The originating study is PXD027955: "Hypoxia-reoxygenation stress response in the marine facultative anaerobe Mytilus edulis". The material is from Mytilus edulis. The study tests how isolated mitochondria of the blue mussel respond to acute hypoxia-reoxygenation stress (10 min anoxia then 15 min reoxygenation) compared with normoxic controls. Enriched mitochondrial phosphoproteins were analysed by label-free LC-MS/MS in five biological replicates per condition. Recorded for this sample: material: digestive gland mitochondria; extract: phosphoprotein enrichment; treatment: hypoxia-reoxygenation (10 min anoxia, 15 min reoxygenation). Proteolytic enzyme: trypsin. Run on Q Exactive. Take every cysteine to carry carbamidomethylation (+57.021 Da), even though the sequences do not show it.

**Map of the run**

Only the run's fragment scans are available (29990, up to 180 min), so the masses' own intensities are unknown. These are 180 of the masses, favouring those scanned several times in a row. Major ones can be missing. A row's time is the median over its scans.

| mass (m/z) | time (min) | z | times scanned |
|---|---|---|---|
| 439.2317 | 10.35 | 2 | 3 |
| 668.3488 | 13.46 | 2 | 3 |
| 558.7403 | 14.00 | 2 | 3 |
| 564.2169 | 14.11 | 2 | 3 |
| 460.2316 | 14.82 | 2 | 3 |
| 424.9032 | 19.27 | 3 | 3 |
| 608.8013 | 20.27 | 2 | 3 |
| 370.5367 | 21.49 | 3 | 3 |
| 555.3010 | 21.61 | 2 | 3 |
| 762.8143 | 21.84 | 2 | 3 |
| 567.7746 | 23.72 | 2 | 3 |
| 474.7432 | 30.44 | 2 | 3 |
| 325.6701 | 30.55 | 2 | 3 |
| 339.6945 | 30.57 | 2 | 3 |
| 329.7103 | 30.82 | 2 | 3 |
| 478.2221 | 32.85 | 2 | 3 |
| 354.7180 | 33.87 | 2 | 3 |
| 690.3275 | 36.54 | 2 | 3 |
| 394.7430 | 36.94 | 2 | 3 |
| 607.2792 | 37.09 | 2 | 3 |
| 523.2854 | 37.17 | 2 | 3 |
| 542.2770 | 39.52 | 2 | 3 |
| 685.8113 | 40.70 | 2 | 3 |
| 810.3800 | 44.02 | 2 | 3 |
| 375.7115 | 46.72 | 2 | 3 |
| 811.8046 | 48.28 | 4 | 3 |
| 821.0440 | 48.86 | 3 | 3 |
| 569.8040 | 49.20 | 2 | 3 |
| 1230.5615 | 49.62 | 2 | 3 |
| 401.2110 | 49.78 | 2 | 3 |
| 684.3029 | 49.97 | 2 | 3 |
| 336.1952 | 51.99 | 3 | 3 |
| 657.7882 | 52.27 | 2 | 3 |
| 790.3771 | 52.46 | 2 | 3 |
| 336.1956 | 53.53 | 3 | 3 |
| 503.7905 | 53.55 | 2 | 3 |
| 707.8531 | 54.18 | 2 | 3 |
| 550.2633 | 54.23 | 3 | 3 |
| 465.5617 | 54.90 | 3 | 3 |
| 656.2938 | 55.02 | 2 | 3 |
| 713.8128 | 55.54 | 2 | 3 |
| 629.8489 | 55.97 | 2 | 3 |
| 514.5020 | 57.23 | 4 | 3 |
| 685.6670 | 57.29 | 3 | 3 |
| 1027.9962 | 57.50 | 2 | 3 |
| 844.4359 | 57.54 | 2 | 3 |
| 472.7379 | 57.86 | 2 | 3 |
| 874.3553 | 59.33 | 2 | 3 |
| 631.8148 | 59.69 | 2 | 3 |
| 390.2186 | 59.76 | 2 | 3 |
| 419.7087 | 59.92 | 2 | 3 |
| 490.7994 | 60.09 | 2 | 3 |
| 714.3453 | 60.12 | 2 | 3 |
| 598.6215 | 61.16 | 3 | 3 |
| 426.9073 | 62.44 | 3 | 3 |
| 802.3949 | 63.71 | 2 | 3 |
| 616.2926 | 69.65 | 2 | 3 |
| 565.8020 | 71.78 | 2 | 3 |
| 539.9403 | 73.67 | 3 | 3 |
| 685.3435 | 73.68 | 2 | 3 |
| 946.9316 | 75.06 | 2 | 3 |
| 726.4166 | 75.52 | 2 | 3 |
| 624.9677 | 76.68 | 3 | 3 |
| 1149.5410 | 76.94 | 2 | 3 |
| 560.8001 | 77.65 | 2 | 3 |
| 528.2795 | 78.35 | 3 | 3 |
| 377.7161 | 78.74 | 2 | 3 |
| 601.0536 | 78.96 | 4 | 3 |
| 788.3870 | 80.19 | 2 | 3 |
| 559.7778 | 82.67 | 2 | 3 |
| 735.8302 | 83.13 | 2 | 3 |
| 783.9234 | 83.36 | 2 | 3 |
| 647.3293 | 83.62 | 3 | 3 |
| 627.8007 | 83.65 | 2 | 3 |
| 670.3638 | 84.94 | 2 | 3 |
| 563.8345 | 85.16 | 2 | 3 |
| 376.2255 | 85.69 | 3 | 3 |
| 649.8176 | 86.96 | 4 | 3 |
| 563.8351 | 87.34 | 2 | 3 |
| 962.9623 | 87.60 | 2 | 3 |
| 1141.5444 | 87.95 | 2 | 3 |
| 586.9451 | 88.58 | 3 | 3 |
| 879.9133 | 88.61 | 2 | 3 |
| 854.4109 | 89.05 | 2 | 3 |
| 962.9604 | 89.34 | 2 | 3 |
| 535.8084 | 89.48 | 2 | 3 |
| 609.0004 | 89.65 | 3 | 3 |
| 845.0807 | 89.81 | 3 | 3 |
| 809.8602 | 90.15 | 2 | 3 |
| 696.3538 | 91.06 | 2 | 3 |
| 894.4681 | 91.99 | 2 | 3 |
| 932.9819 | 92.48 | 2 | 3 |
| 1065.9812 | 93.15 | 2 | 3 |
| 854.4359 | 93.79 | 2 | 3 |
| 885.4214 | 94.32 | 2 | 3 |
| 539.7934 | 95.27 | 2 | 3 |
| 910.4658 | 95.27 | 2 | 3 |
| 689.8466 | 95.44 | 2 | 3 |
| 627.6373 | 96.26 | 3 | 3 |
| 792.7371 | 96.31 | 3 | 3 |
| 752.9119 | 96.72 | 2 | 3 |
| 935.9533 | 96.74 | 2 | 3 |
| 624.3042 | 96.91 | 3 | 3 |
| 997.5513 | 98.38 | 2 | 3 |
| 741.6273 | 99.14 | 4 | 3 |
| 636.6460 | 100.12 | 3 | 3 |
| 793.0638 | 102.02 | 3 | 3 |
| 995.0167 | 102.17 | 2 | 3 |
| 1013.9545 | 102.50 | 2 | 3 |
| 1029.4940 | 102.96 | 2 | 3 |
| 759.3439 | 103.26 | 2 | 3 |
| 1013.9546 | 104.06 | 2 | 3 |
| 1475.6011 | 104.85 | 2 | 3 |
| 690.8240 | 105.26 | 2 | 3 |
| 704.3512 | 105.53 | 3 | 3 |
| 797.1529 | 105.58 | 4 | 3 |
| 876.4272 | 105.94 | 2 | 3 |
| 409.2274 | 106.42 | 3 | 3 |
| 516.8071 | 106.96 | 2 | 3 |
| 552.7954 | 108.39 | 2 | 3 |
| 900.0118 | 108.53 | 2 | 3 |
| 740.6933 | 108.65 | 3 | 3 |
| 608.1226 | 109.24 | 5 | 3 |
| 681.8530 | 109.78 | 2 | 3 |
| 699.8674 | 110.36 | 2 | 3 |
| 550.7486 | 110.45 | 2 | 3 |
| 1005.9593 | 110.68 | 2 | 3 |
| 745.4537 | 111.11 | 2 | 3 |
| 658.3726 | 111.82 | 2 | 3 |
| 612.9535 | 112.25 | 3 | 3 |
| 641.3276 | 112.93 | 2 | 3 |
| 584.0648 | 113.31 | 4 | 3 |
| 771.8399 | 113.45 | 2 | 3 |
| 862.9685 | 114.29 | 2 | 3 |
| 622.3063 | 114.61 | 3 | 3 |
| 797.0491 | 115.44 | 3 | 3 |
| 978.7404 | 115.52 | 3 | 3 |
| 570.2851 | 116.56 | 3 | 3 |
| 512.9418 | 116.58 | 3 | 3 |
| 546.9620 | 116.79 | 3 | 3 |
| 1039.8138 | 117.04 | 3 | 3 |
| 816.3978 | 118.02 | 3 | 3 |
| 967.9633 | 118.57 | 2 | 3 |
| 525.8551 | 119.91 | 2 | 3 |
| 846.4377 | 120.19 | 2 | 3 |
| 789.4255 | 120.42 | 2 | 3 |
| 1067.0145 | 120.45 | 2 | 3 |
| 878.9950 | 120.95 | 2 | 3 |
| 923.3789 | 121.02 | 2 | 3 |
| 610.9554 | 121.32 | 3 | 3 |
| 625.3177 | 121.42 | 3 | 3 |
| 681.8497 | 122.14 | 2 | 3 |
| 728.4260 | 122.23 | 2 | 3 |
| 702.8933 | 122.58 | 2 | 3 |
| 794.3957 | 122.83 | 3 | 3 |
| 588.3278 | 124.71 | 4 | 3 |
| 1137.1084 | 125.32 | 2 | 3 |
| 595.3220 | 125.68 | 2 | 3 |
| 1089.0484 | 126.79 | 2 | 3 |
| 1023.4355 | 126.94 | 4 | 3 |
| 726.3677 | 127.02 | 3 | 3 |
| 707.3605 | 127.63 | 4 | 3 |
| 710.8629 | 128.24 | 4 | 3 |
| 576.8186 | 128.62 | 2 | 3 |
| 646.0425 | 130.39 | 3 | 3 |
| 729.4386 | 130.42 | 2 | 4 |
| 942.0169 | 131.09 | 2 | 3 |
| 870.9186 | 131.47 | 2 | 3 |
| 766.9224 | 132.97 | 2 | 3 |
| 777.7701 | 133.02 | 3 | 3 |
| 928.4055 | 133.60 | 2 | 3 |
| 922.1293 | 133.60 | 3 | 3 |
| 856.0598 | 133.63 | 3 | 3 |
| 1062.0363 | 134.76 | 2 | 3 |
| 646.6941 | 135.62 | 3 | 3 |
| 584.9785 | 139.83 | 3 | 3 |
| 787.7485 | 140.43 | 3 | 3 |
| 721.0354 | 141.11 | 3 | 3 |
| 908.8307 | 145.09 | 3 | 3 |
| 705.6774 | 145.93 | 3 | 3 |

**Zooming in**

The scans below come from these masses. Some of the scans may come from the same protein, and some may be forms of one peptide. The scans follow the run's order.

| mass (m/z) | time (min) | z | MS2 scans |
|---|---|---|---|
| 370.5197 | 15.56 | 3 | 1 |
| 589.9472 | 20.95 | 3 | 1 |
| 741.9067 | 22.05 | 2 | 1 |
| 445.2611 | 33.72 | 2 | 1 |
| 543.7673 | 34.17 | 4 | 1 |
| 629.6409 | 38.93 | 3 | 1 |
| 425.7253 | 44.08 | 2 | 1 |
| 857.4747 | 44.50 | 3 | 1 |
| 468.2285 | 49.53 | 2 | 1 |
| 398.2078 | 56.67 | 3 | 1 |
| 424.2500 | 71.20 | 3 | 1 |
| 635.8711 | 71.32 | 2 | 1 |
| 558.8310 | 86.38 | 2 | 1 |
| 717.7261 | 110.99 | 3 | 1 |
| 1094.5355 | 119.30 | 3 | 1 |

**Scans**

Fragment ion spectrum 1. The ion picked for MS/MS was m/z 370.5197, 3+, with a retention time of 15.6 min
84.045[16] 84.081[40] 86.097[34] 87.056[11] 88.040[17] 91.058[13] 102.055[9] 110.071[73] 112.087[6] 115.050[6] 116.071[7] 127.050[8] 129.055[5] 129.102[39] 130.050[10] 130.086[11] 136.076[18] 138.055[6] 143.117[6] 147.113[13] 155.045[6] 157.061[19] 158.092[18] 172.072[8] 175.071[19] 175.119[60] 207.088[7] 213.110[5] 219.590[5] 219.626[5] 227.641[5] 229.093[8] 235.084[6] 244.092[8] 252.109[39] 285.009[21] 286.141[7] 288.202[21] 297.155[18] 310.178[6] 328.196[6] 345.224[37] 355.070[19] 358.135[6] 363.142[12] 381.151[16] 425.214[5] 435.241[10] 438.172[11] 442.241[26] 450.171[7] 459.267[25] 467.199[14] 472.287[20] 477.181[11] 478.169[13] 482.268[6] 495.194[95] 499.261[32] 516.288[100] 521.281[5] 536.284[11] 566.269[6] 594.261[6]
Proposed peptide: HNEGGVGNGLR (confident, 99%)
What each peak is:
| m/z | ion |
|---|---|
| 84.045 | immonium E-H2O |
| 86.097 | immonium L/I |
| 87.056 | immonium N |
| 102.055 | immonium E |
| 110.071 | immonium H |
| 112.087 | immonium R-NH3 |
| 115.050 | int GG |
| 158.092 | y1-NH3 |
| 172.072 | int GN |
| 175.119 | y1 |
| 219.590 | b4^2 |
| 229.093 | int GNG |
| 235.084 | b2-NH3 |
| 244.092 | int NE |
| 252.109 | b2 |
| 288.202 | y2 |
| 328.196 | y3-NH3 |
| 345.224 | y3 |
| 358.135 | int NEGG |
| 363.142 | b3-H2O |
| 381.151 | b3 |
| 438.172 | b4 |
| 442.241 | y4-NH3 |
| 459.267 | y4 |
| 467.199 | a5 |
| 477.181 | b5-H2O |
| 478.169 | b5-NH3 |
| 495.194 | b5 |
| 499.261 | y5-NH3 |
| 516.288 | y5 |
| 566.269 | a6 |
| 594.261 | b6 |

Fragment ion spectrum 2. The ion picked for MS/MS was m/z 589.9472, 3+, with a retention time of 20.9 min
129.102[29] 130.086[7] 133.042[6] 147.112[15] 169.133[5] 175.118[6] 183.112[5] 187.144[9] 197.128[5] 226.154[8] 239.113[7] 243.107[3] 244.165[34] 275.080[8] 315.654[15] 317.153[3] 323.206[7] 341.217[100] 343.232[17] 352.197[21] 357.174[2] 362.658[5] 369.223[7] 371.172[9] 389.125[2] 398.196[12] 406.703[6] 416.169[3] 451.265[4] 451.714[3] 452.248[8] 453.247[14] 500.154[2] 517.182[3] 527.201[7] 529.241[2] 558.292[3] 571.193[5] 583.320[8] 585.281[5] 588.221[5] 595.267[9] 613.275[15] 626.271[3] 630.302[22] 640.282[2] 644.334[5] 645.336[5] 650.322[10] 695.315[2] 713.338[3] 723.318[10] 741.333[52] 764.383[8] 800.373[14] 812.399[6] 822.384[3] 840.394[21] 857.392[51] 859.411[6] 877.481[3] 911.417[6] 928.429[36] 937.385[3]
Proposed peptide: TIHTCQVAGGCNQPPK (confident, 99%)
What each peak is:
| m/z | ion |
|---|---|
| 129.102 | y1-H2O |
| 130.086 | y1-NH3 |
| 133.042 | immonium C(cam) |
| 147.112 | y1 |
| 187.144 | a2 |
| 197.128 | b2-H2O |
| 226.154 | y2-H2O |
| 239.113 | int HT |
| 243.107 | int NQ |
| 244.165 | y2 |
| 275.080 | int CN |
| 323.206 | y3-H2O |
| 341.217 | y3 |
| 352.197 | b3 |
| 362.658 | b6-NH3^2 |
| 371.172 | b6^2 |
| 389.125 | int GGCN |
| 451.265 | y4-H2O |
| 452.248 | y4-NH3 |
| 453.247 | b4 |
| 527.201 | int HTCQ |
| 583.320 | y5 |
| 585.281 | a5 |
| 595.267 | b5-H2O |
| 613.275 | b5 |
| 713.338 | a6 |
| 723.318 | b6-H2O |
| 741.333 | b6 |
| 800.373 | y7 |
| 822.384 | b7-H2O |
| 840.394 | b7 |
| 857.392 | y8 |
| 928.429 | y9 |

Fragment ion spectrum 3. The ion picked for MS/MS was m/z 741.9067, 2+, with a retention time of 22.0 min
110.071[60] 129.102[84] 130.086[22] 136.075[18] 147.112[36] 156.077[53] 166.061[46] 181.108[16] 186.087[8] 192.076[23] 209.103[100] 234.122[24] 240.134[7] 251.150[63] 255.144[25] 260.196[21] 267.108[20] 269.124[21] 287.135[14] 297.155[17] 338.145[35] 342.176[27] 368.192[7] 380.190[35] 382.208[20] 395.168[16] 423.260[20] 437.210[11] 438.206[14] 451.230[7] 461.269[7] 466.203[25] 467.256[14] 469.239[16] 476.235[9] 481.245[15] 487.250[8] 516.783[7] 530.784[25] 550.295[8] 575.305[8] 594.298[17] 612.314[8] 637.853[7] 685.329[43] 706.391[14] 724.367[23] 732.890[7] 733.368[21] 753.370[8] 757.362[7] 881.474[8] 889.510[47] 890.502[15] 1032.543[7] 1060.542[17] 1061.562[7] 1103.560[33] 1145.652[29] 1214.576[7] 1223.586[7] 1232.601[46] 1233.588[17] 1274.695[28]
Proposed peptide: AHEGAKPAQAVYLK (confident, 99%)
What each peak is:
| m/z | ion |
|---|---|
| 110.071 | immonium H |
| 129.102 | y1-H2O |
| 130.086 | y1-NH3 |
| 136.075 | immonium Y |
| 147.112 | y1 |
| 181.108 | a2 |
| 209.103 | b2 |
| 260.196 | y2 |
| 267.108 | int HE |
| 297.155 | int PAQ |
| 338.145 | b3 |
| 368.192 | int PAQA |
| 395.168 | b4 |
| 423.260 | y3 |
| 437.210 | b9-NH3^2 |
| 438.206 | a5 |
| 466.203 | b5 |
| 467.256 | int PAQAV |
| 481.245 | b10^2 |
| 530.784 | b11^2 |
| 594.298 | b6 |
| 612.314 | b12^2 |
| 637.853 | y12^2 |
| 706.391 | y13^2 |
| 732.890 | precursor-H2O^2 |
| 889.510 | y8 |
| 1060.542 | b11 |
| 1145.652 | y11 |
| 1274.695 | y12 |

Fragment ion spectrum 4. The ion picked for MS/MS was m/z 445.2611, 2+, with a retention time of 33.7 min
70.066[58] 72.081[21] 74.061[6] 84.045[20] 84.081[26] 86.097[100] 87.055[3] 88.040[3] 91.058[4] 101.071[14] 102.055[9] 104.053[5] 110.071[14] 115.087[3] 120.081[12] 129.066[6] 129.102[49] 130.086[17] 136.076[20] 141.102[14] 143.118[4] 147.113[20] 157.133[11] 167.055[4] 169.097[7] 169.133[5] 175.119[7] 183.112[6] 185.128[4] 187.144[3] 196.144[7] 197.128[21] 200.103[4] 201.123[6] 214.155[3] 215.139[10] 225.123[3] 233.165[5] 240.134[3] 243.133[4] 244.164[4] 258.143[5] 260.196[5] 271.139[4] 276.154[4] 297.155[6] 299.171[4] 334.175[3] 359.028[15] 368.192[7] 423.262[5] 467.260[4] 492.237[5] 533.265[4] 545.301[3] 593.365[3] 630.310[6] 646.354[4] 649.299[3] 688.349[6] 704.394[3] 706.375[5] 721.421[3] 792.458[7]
Relative to scan 3, the neutral mass is about 593.29 Da lighter. Shared peaks include that scan's y1, y2 and y3. Shifted by that mass: scan 3's b11 to 467.260 (b5 here).
Proposed peptide: PAQAVYLK (confident, 99%)
What each peak is:
| m/z | ion |
|---|---|
| 70.066 | immonium P |
| 72.081 | immonium V |
| 84.045 | immonium Q-NH3 |
| 84.081 | immonium K-NH3 |
| 86.097 | immonium L/I |
| 101.071 | immonium Q |
| 129.102 | y1-H2O |
| 130.086 | y1-NH3 |
| 136.076 | immonium Y |
| 141.102 | a2 |
| 147.113 | y1 |
| 169.097 | b2 |
| 200.103 | int AQ |
| 260.196 | y2 |
| 271.139 | int AQA |
| 297.155 | b3 |
| 299.171 | int QAV |
| 334.175 | int AVY |
| 368.192 | b4 |
| 423.262 | y3 |
| 467.260 | b5 |
| 593.365 | y5 |
| 704.394 | y6-NH3 |
| 721.421 | y6 |
| 792.458 | y7 |

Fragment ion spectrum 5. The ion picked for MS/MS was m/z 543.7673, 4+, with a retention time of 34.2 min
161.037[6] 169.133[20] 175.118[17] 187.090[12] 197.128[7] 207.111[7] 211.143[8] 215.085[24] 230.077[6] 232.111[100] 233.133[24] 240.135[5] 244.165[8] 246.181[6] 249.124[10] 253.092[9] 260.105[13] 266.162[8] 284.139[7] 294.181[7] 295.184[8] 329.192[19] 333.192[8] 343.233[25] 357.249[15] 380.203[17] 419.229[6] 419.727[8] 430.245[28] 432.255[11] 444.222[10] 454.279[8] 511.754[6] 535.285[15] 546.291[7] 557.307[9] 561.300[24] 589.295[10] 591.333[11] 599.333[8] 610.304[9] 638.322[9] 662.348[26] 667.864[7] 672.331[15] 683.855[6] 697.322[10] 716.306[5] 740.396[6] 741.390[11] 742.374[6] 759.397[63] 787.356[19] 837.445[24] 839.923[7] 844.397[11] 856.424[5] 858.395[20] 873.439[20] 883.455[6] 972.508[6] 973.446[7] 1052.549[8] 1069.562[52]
Proposed peptide: CVFSTQDHKPVNPTEKER (confident, 99%)
What each peak is:
| m/z | ion |
|---|---|
| 169.133 | int PV-CO |
| 175.118 | y1 |
| 197.128 | int PV |
| 232.111 | a2 |
| 253.092 | int DH |
| 260.105 | b2 |
| 266.162 | int HK |
| 380.203 | y6^2 |
| 432.255 | y3 |
| 535.285 | y9^2 |
| 561.300 | y4 |
| 589.295 | y15^3 |
| 599.333 | y10^2 |
| 638.322 | y16^3 |
| 662.348 | y5 |
| 667.864 | y11^2 |
| 741.390 | y6-H2O |
| 742.374 | y6-NH3 |
| 759.397 | y6 |
| 839.923 | y14^2 |
| 856.424 | y7-NH3 |
| 873.439 | y7 |
| 883.455 | y15^2 |
| 972.508 | y8 |
| 1052.549 | y9-NH3 |
| 1069.562 | y9 |

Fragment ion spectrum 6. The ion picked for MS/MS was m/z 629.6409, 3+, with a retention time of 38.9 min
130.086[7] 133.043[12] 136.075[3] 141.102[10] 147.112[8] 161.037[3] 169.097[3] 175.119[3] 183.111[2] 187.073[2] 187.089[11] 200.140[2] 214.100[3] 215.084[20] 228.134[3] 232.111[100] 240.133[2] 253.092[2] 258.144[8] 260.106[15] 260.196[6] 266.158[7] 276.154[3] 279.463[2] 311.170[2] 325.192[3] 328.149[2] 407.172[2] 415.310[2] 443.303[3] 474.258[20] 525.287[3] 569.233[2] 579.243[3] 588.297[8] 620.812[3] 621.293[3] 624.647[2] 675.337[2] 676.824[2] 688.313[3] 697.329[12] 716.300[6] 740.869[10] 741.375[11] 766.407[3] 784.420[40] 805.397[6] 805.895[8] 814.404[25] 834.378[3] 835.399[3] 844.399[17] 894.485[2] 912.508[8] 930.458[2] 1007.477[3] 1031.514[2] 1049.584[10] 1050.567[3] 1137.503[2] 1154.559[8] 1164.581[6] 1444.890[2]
Compared with scan 5, the neutral mass is about 285.14 Da lighter. The peaks in common include scan 5's b2. Moved by the same mass: that scan's y3 to 147.112 (y1 here), y4 to 276.154 (y2 here), y6 to 474.258 (y4 here), y7 to 588.297 (y5 here), y9 to 784.420 (y7 here).
Proposed peptide: CVFSTQDHKPVNPTEK (confident, 99%)
What each peak is:
| m/z | ion |
|---|---|
| 130.086 | y1-NH3 |
| 133.043 | a1 |
| 147.112 | y1 |
| 232.111 | a2 |
| 253.092 | int DH |
| 258.144 | y2-H2O |
| 260.106 | b2 |
| 266.158 | int HK |
| 276.154 | y2 |
| 311.170 | int PVN |
| 328.149 | int PTE |
| 407.172 | b3 |
| 474.258 | y4 |
| 525.287 | y9^2 |
| 588.297 | y5 |
| 740.869 | y13^2 |
| 741.375 | y13^2 13C |
| 766.407 | y7-H2O |
| 784.420 | y7 |
| 805.397 | y14-H2O^2 |
| 805.895 | y14-NH3^2 |
| 814.404 | y14^2 |
| 912.508 | y8 |
| 1049.584 | y9 |
| 1164.581 | y10 |

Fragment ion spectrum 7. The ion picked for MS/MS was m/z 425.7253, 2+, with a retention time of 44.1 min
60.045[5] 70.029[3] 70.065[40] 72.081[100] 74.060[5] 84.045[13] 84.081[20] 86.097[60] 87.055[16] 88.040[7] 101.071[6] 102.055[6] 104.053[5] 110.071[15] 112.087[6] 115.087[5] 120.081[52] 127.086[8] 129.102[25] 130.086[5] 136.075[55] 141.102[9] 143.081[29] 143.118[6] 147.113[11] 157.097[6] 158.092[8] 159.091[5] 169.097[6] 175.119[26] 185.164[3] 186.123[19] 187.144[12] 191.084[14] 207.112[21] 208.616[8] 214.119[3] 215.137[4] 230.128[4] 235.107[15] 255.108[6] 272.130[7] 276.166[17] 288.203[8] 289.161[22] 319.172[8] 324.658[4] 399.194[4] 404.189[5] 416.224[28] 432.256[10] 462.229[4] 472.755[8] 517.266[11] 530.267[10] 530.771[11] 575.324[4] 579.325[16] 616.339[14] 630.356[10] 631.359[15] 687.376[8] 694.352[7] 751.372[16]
Proposed peptide: YAVLDNR (confident, 99%)
What each peak is:
| m/z | ion |
|---|---|
| 72.081 | immonium V |
| 86.097 | immonium L/I |
| 87.055 | immonium N |
| 88.040 | immonium D |
| 112.087 | immonium R-NH3 |
| 136.075 | immonium Y |
| 158.092 | y1-NH3 |
| 175.119 | y1 |
| 207.112 | a2 |
| 235.107 | b2 |
| 289.161 | y2 |
| 404.189 | y3 |
| 517.266 | y4 |
| 616.339 | y5 |
| 687.376 | y6 |

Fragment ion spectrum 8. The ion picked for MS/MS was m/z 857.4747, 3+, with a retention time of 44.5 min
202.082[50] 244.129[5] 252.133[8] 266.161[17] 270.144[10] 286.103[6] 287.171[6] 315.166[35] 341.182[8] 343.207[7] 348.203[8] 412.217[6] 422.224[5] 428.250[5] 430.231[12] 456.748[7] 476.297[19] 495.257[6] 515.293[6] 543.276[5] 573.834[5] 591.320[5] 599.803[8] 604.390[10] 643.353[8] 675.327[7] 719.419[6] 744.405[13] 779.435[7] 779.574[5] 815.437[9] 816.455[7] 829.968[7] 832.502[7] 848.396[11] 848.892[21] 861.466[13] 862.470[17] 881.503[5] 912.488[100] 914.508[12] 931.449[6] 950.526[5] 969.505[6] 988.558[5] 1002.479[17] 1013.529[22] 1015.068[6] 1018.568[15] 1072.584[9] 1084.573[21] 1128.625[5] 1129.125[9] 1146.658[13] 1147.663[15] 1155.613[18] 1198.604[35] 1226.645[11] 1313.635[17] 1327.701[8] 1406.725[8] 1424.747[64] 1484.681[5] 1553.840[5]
Proposed peptide: SNILDKPIHKPTAAATPATQATPAR (confident, 99%)
What each peak is:
| m/z | ion |
|---|---|
| 202.082 | b2 |
| 244.129 | int DK |
| 252.133 | int PTA-H2O |
| 266.161 | int HK |
| 270.144 | int PTA |
| 287.171 | a3 |
| 315.166 | b3 |
| 341.182 | int DKP |
| 343.207 | y3 |
| 348.203 | int PIH |
| 412.217 | int PTAAA |
| 428.250 | b4 |
| 456.748 | y9^2 |
| 476.297 | int KPIH |
| 515.293 | y5 |
| 543.276 | b5 |
| 573.834 | b10^2 |
| 643.353 | y6 |
| 744.405 | y7 |
| 779.435 | b15^2 |
| 815.437 | y8 |
| 829.968 | b16^2 |
| 881.503 | b8 |
| 912.488 | y9 |
| 950.526 | y19^2 |
| 1013.529 | y10 |
| 1018.568 | b9 |
| 1084.573 | y11 |
| 1128.625 | y22^2 |
| 1129.125 | y22^2 13C |
| 1146.658 | b10 |
| 1147.663 | b10 13C |
| 1155.613 | y12 |
| 1226.645 | y13 |
| 1327.701 | y14 |
| 1406.725 | y15-H2O |
| 1424.747 | y15 |

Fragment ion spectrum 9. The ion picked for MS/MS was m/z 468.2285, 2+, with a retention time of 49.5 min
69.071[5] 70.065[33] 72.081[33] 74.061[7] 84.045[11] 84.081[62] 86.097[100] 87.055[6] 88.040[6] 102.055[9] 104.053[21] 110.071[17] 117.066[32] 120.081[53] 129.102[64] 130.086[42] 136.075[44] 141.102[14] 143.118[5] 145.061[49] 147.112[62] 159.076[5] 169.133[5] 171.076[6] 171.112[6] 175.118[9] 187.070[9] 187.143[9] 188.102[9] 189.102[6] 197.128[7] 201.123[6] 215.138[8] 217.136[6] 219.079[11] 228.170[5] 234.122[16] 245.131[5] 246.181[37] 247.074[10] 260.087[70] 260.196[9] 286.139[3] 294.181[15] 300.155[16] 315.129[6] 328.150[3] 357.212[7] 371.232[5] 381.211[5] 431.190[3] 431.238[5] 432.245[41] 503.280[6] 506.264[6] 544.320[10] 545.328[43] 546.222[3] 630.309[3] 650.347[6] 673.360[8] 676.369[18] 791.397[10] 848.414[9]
Proposed peptide: SGDMLGEVK (confident, 99%)
What each peak is:
| m/z | ion |
|---|---|
| 72.081 | immonium V |
| 84.045 | immonium E-H2O |
| 84.081 | immonium K-NH3 |
| 86.097 | immonium L/I |
| 88.040 | immonium D |
| 102.055 | immonium E |
| 104.053 | immonium M |
| 117.066 | a2 |
| 129.102 | y1-H2O |
| 130.086 | y1-NH3 |
| 143.118 | int LG-CO |
| 145.061 | b2 |
| 147.112 | y1 |
| 159.076 | int GE-CO |
| 171.112 | int LG |
| 187.070 | int GE |
| 217.136 | int ML-CO |
| 219.079 | int DM-CO |
| 228.170 | y2-H2O |
| 245.131 | int ML |
| 246.181 | y2 |
| 247.074 | int DM |
| 260.087 | b3 |
| 286.139 | int GEV |
| 300.155 | int LGE |
| 357.212 | y3-H2O |
| 432.245 | y4 |
| 545.328 | y5 |
| 676.369 | y6 |
| 791.397 | y7 |
| 848.414 | y8 |

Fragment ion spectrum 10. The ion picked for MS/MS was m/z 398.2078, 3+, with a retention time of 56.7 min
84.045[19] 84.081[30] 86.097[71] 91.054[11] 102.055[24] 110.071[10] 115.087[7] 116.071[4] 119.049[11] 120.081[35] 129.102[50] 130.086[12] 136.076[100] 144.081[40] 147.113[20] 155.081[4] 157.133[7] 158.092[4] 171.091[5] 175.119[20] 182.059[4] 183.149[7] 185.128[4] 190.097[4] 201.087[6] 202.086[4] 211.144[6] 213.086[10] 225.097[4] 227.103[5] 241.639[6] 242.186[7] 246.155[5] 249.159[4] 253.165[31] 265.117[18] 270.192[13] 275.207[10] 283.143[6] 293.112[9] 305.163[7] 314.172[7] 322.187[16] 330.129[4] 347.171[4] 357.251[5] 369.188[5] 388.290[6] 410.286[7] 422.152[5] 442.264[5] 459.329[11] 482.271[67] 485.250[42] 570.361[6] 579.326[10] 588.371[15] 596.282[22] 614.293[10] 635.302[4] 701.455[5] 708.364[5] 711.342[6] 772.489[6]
Proposed peptide: LRPDPEYFR (confident, 99%)
What each peak is:
| m/z | ion |
|---|---|
| 84.045 | immonium E-H2O |
| 86.097 | immonium L/I |
| 102.055 | immonium E |
| 120.081 | immonium F |
| 136.076 | immonium Y |
| 158.092 | y1-NH3 |
| 175.119 | y1 |
| 213.086 | int PD |
| 227.103 | int PE |
| 241.639 | b4^2 |
| 253.165 | b2-NH3 |
| 265.117 | int EY-CO |
| 270.192 | b2 |
| 293.112 | int EY |
| 305.163 | y2-NH3 |
| 322.187 | y2 |
| 347.171 | y5-H2O^2 |
| 369.188 | int RPD |
| 482.271 | b4 |
| 485.250 | y3 |
| 579.326 | b5 |
| 596.282 | y4-H2O |
| 614.293 | y4 |
| 708.364 | b6 |
| 711.342 | y5 |

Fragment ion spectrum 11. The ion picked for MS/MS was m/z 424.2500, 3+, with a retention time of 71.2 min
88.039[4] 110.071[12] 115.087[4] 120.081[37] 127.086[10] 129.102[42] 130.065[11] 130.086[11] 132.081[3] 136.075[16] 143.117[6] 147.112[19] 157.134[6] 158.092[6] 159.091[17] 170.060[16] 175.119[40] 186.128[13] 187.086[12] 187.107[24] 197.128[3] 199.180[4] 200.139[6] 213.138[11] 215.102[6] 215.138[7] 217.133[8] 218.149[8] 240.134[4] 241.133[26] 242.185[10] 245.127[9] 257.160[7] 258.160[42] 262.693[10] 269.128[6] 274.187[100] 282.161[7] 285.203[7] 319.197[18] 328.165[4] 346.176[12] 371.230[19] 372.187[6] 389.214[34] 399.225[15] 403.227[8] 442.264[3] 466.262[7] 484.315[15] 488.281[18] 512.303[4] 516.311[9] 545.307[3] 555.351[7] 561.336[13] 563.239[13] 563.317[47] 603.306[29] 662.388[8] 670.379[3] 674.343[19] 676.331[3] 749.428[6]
Proposed peptide: IKEILADVDVR (confident, 99%)
What each peak is:
| m/z | ion |
|---|---|
| 88.039 | immonium D |
| 158.092 | y1-NH3 |
| 175.119 | y1 |
| 242.185 | b2 |
| 257.160 | y2-NH3 |
| 274.187 | y2 |
| 371.230 | b3 |
| 372.187 | y3-NH3 |
| 389.214 | y3 |
| 399.225 | int LADV |
| 484.315 | b4 |
| 488.281 | y4 |
| 603.306 | y5 |
| 674.343 | y6 |
Probable second peptide in the scan: WVPFTAK (2+), giving y1 147.112, y2 218.149, y3 319.197, y4 466.262, y5 563.317, y6 662.388

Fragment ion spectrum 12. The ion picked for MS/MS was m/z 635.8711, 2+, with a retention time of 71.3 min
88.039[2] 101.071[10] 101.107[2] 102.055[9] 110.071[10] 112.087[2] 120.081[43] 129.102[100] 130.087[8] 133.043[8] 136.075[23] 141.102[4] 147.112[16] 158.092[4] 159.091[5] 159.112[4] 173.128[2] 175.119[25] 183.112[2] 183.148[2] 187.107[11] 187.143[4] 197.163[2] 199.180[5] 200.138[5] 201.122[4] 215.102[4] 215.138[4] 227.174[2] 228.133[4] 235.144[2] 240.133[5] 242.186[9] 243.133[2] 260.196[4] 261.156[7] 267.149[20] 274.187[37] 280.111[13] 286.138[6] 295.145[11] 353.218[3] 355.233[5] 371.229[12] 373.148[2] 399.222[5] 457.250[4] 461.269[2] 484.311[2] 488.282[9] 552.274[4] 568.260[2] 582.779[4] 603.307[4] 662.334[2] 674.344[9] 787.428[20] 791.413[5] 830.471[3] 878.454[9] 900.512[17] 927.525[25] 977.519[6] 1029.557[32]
Same neutral mass as scan 11, in a different charge state and at about the same time. Shared peaks include scan 11's b2, b3, b4, y1, y2, y4, y5 and y6.
Proposed peptide: IKEILADVDVR (confident, 99%)
What each peak is:
| m/z | ion |
|---|---|
| 88.039 | immonium D |
| 101.107 | immonium K |
| 102.055 | immonium E |
| 112.087 | immonium R-NH3 |
| 158.092 | y1-NH3 |
| 175.119 | y1 |
| 242.186 | b2 |
| 274.187 | y2 |
| 286.138 | int ADV |
| 353.218 | b3-H2O |
| 371.229 | b3 |
| 399.222 | int LADV |
| 484.311 | b4 |
| 488.282 | y4 |
| 603.307 | y5 |
| 674.344 | y6 |
| 787.428 | y7 |
| 900.512 | y8 |
| 1029.557 | y9 |

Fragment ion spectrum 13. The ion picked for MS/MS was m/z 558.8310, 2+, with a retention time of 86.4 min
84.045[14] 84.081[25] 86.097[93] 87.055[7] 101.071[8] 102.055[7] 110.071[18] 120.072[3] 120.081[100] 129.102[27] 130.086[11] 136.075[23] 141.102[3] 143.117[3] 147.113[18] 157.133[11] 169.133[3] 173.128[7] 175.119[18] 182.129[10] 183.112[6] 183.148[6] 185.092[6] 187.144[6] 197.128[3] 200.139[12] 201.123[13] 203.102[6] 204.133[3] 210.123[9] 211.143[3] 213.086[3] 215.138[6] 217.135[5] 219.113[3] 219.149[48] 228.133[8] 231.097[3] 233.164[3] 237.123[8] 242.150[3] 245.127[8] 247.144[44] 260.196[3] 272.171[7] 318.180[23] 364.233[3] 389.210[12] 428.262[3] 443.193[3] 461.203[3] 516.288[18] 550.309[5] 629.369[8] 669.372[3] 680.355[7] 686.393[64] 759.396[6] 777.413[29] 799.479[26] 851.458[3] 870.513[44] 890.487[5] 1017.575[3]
Proposed peptide: VFAIGIGNGIR (confident, 99%)
What each peak is:
| m/z | ion |
|---|---|
| 86.097 | immonium L/I |
| 87.055 | immonium N |
| 120.081 | immonium F |
| 175.119 | y1 |
| 219.113 | int FA |
| 219.149 | a2 |
| 228.133 | int GIG |
| 242.150 | int AIG |
| 247.144 | b2 |
| 318.180 | b3 |
| 516.288 | y5 |
| 550.309 | precursor-NH3^2 |
| 629.369 | y6 |
| 669.372 | y7-NH3 |
| 686.393 | y7 |
| 799.479 | y8 |
| 870.513 | y9 |
| 1017.575 | y10 |

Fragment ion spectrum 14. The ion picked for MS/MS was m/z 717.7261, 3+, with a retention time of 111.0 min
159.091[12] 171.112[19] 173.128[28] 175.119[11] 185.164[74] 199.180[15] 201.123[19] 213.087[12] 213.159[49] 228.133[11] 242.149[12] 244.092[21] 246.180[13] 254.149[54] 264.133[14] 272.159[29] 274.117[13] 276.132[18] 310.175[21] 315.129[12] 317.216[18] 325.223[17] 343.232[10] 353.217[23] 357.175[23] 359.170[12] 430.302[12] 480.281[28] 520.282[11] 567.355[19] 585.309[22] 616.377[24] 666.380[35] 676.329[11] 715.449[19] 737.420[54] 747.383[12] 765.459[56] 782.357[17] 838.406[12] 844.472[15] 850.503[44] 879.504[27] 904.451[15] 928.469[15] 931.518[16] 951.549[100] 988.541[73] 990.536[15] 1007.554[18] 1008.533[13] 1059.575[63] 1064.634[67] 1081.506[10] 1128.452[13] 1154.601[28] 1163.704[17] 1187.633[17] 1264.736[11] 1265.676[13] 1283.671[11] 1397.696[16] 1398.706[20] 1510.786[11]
Proposed peptide: VIIQDALDQFQNPTHIAVK with an M+1 precursor (confident, 98%)
What each peak is:
| m/z | ion |
|---|---|
| 185.164 | a2 |
| 213.159 | b2 |
| 246.180 | y2 |
| 315.129 | int QDA |
| 317.216 | y3 |
| 357.175 | int IQD |
| 430.302 | y4 |
| 520.282 | int PTHIA |
| 567.355 | y5 |
| 747.383 | y13-NH3^2 |
| 765.459 | y7 |
| 879.504 | y8 |
| 904.451 | y16-NH3^2 |
| 990.536 | y9-NH3 |
| 1007.554 | y9 |
| 1265.676 | y11-NH3 |
| 1397.696 | y12 |
| 1398.706 | y12 13C |
| 1510.786 | y13 |

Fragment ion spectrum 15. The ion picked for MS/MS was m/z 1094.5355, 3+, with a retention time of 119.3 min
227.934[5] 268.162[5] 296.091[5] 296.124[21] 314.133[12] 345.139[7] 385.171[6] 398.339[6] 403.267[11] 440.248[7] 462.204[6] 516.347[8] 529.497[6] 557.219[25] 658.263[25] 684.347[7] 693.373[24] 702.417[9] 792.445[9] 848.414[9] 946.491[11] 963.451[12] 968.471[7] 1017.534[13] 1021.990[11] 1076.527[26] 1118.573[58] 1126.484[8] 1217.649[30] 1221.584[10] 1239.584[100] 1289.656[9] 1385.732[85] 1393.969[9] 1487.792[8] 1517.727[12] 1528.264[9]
Proposed peptide: KSELFQDDLYPDTAGDTPAVTADEWLAGKK (fairly confident, 90%)
What each peak is:
| m/z | ion |
|---|---|
| 296.124 | int PDT-H2O |
| 314.133 | int PDT |
| 345.139 | int DTAG |
| 385.171 | int PDTA |
| 403.267 | y4 |
| 440.248 | b4-H2O |
| 516.347 | y5 |
| 557.219 | int PDTAGD |
| 693.373 | y13^2 |
| 702.417 | y6 |
| 848.414 | b7 |
| 946.491 | y8 |
| 963.451 | b8 |
| 1017.534 | y9 |
| 1021.990 | y20^2 |
| 1076.527 | b9 |
| 1118.573 | y10 |
| 1217.649 | y11 |
| 1221.584 | b10-H2O |
| 1239.584 | b10 |
| 1385.732 | y13 |

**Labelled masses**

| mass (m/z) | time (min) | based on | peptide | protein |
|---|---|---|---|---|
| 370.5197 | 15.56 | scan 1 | HNEGGVGNGLR | PPM1B (A0A8S3Q2U8) |
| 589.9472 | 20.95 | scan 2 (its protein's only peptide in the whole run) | TIHTCQVAGGCNQPPK | HGF (A0A8S3VGQ0) (rests on one peptide) |
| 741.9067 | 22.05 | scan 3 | AHEGAKPAQAVYLK | Coronin (A0A8S3R524) |
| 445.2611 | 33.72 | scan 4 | PAQAVYLK | Coronin (A0A8S3R524) |
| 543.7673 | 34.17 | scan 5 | CVFSTQDHKPVNPTEKER | PPM1B (A0A8S3Q2U8) |
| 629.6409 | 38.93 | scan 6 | CVFSTQDHKPVNPTEK | PPM1B (A0A8S3Q2U8) |
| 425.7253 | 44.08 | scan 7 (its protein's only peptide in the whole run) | YAVLDNR | AIG1-type G domain-containing protein (A0A8S3USY8) (rests on one peptide) |
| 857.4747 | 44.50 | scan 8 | SNILDKPIHKPTAAATPATQATPAR | Coronin (A0A8S3R524) |
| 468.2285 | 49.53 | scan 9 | SGDMLGEVK | Coronin (A0A8S3R524) |
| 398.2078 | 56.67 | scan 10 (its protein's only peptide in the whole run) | LRPDPEYFR | DOCK1 (A0A8S3Q3G7) (rests on one peptide) |
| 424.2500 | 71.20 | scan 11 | IKEILADVDVR | PPM1B (A0A8S3Q2U8) |
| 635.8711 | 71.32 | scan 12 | IKEILADVDVR | PPM1B (A0A8S3Q2U8) |
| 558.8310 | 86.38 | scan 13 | VFAIGIGNGIR | COL6A (A0A8S3QWQ5) |
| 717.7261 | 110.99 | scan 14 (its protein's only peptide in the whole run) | VIIQDALDQFQNPTHIAVK with an M+1 precursor | HIP1 (A0A8S3PZV9) (rests on one peptide) |
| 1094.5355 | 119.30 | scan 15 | KSELFQDDLYPDTAGDTPAVTADEWLAGKK | Coronin (A0A8S3R524) |

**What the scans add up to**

- Scans 1, 5, 6, 11 and 12: 4 peptides of PPM1B (MEDL_4561, A0A8S3Q2U8). These scans cover residues 13-23, 164-181 and 323-333 of its 383 residues.
- Scans 3, 4, 8, 9 and 15: 5 peptides of Coronin (MEDL_16865, A0A8S3R524). These scans cover residues 177-199, 318-347 and 373-397 of its 540 residues.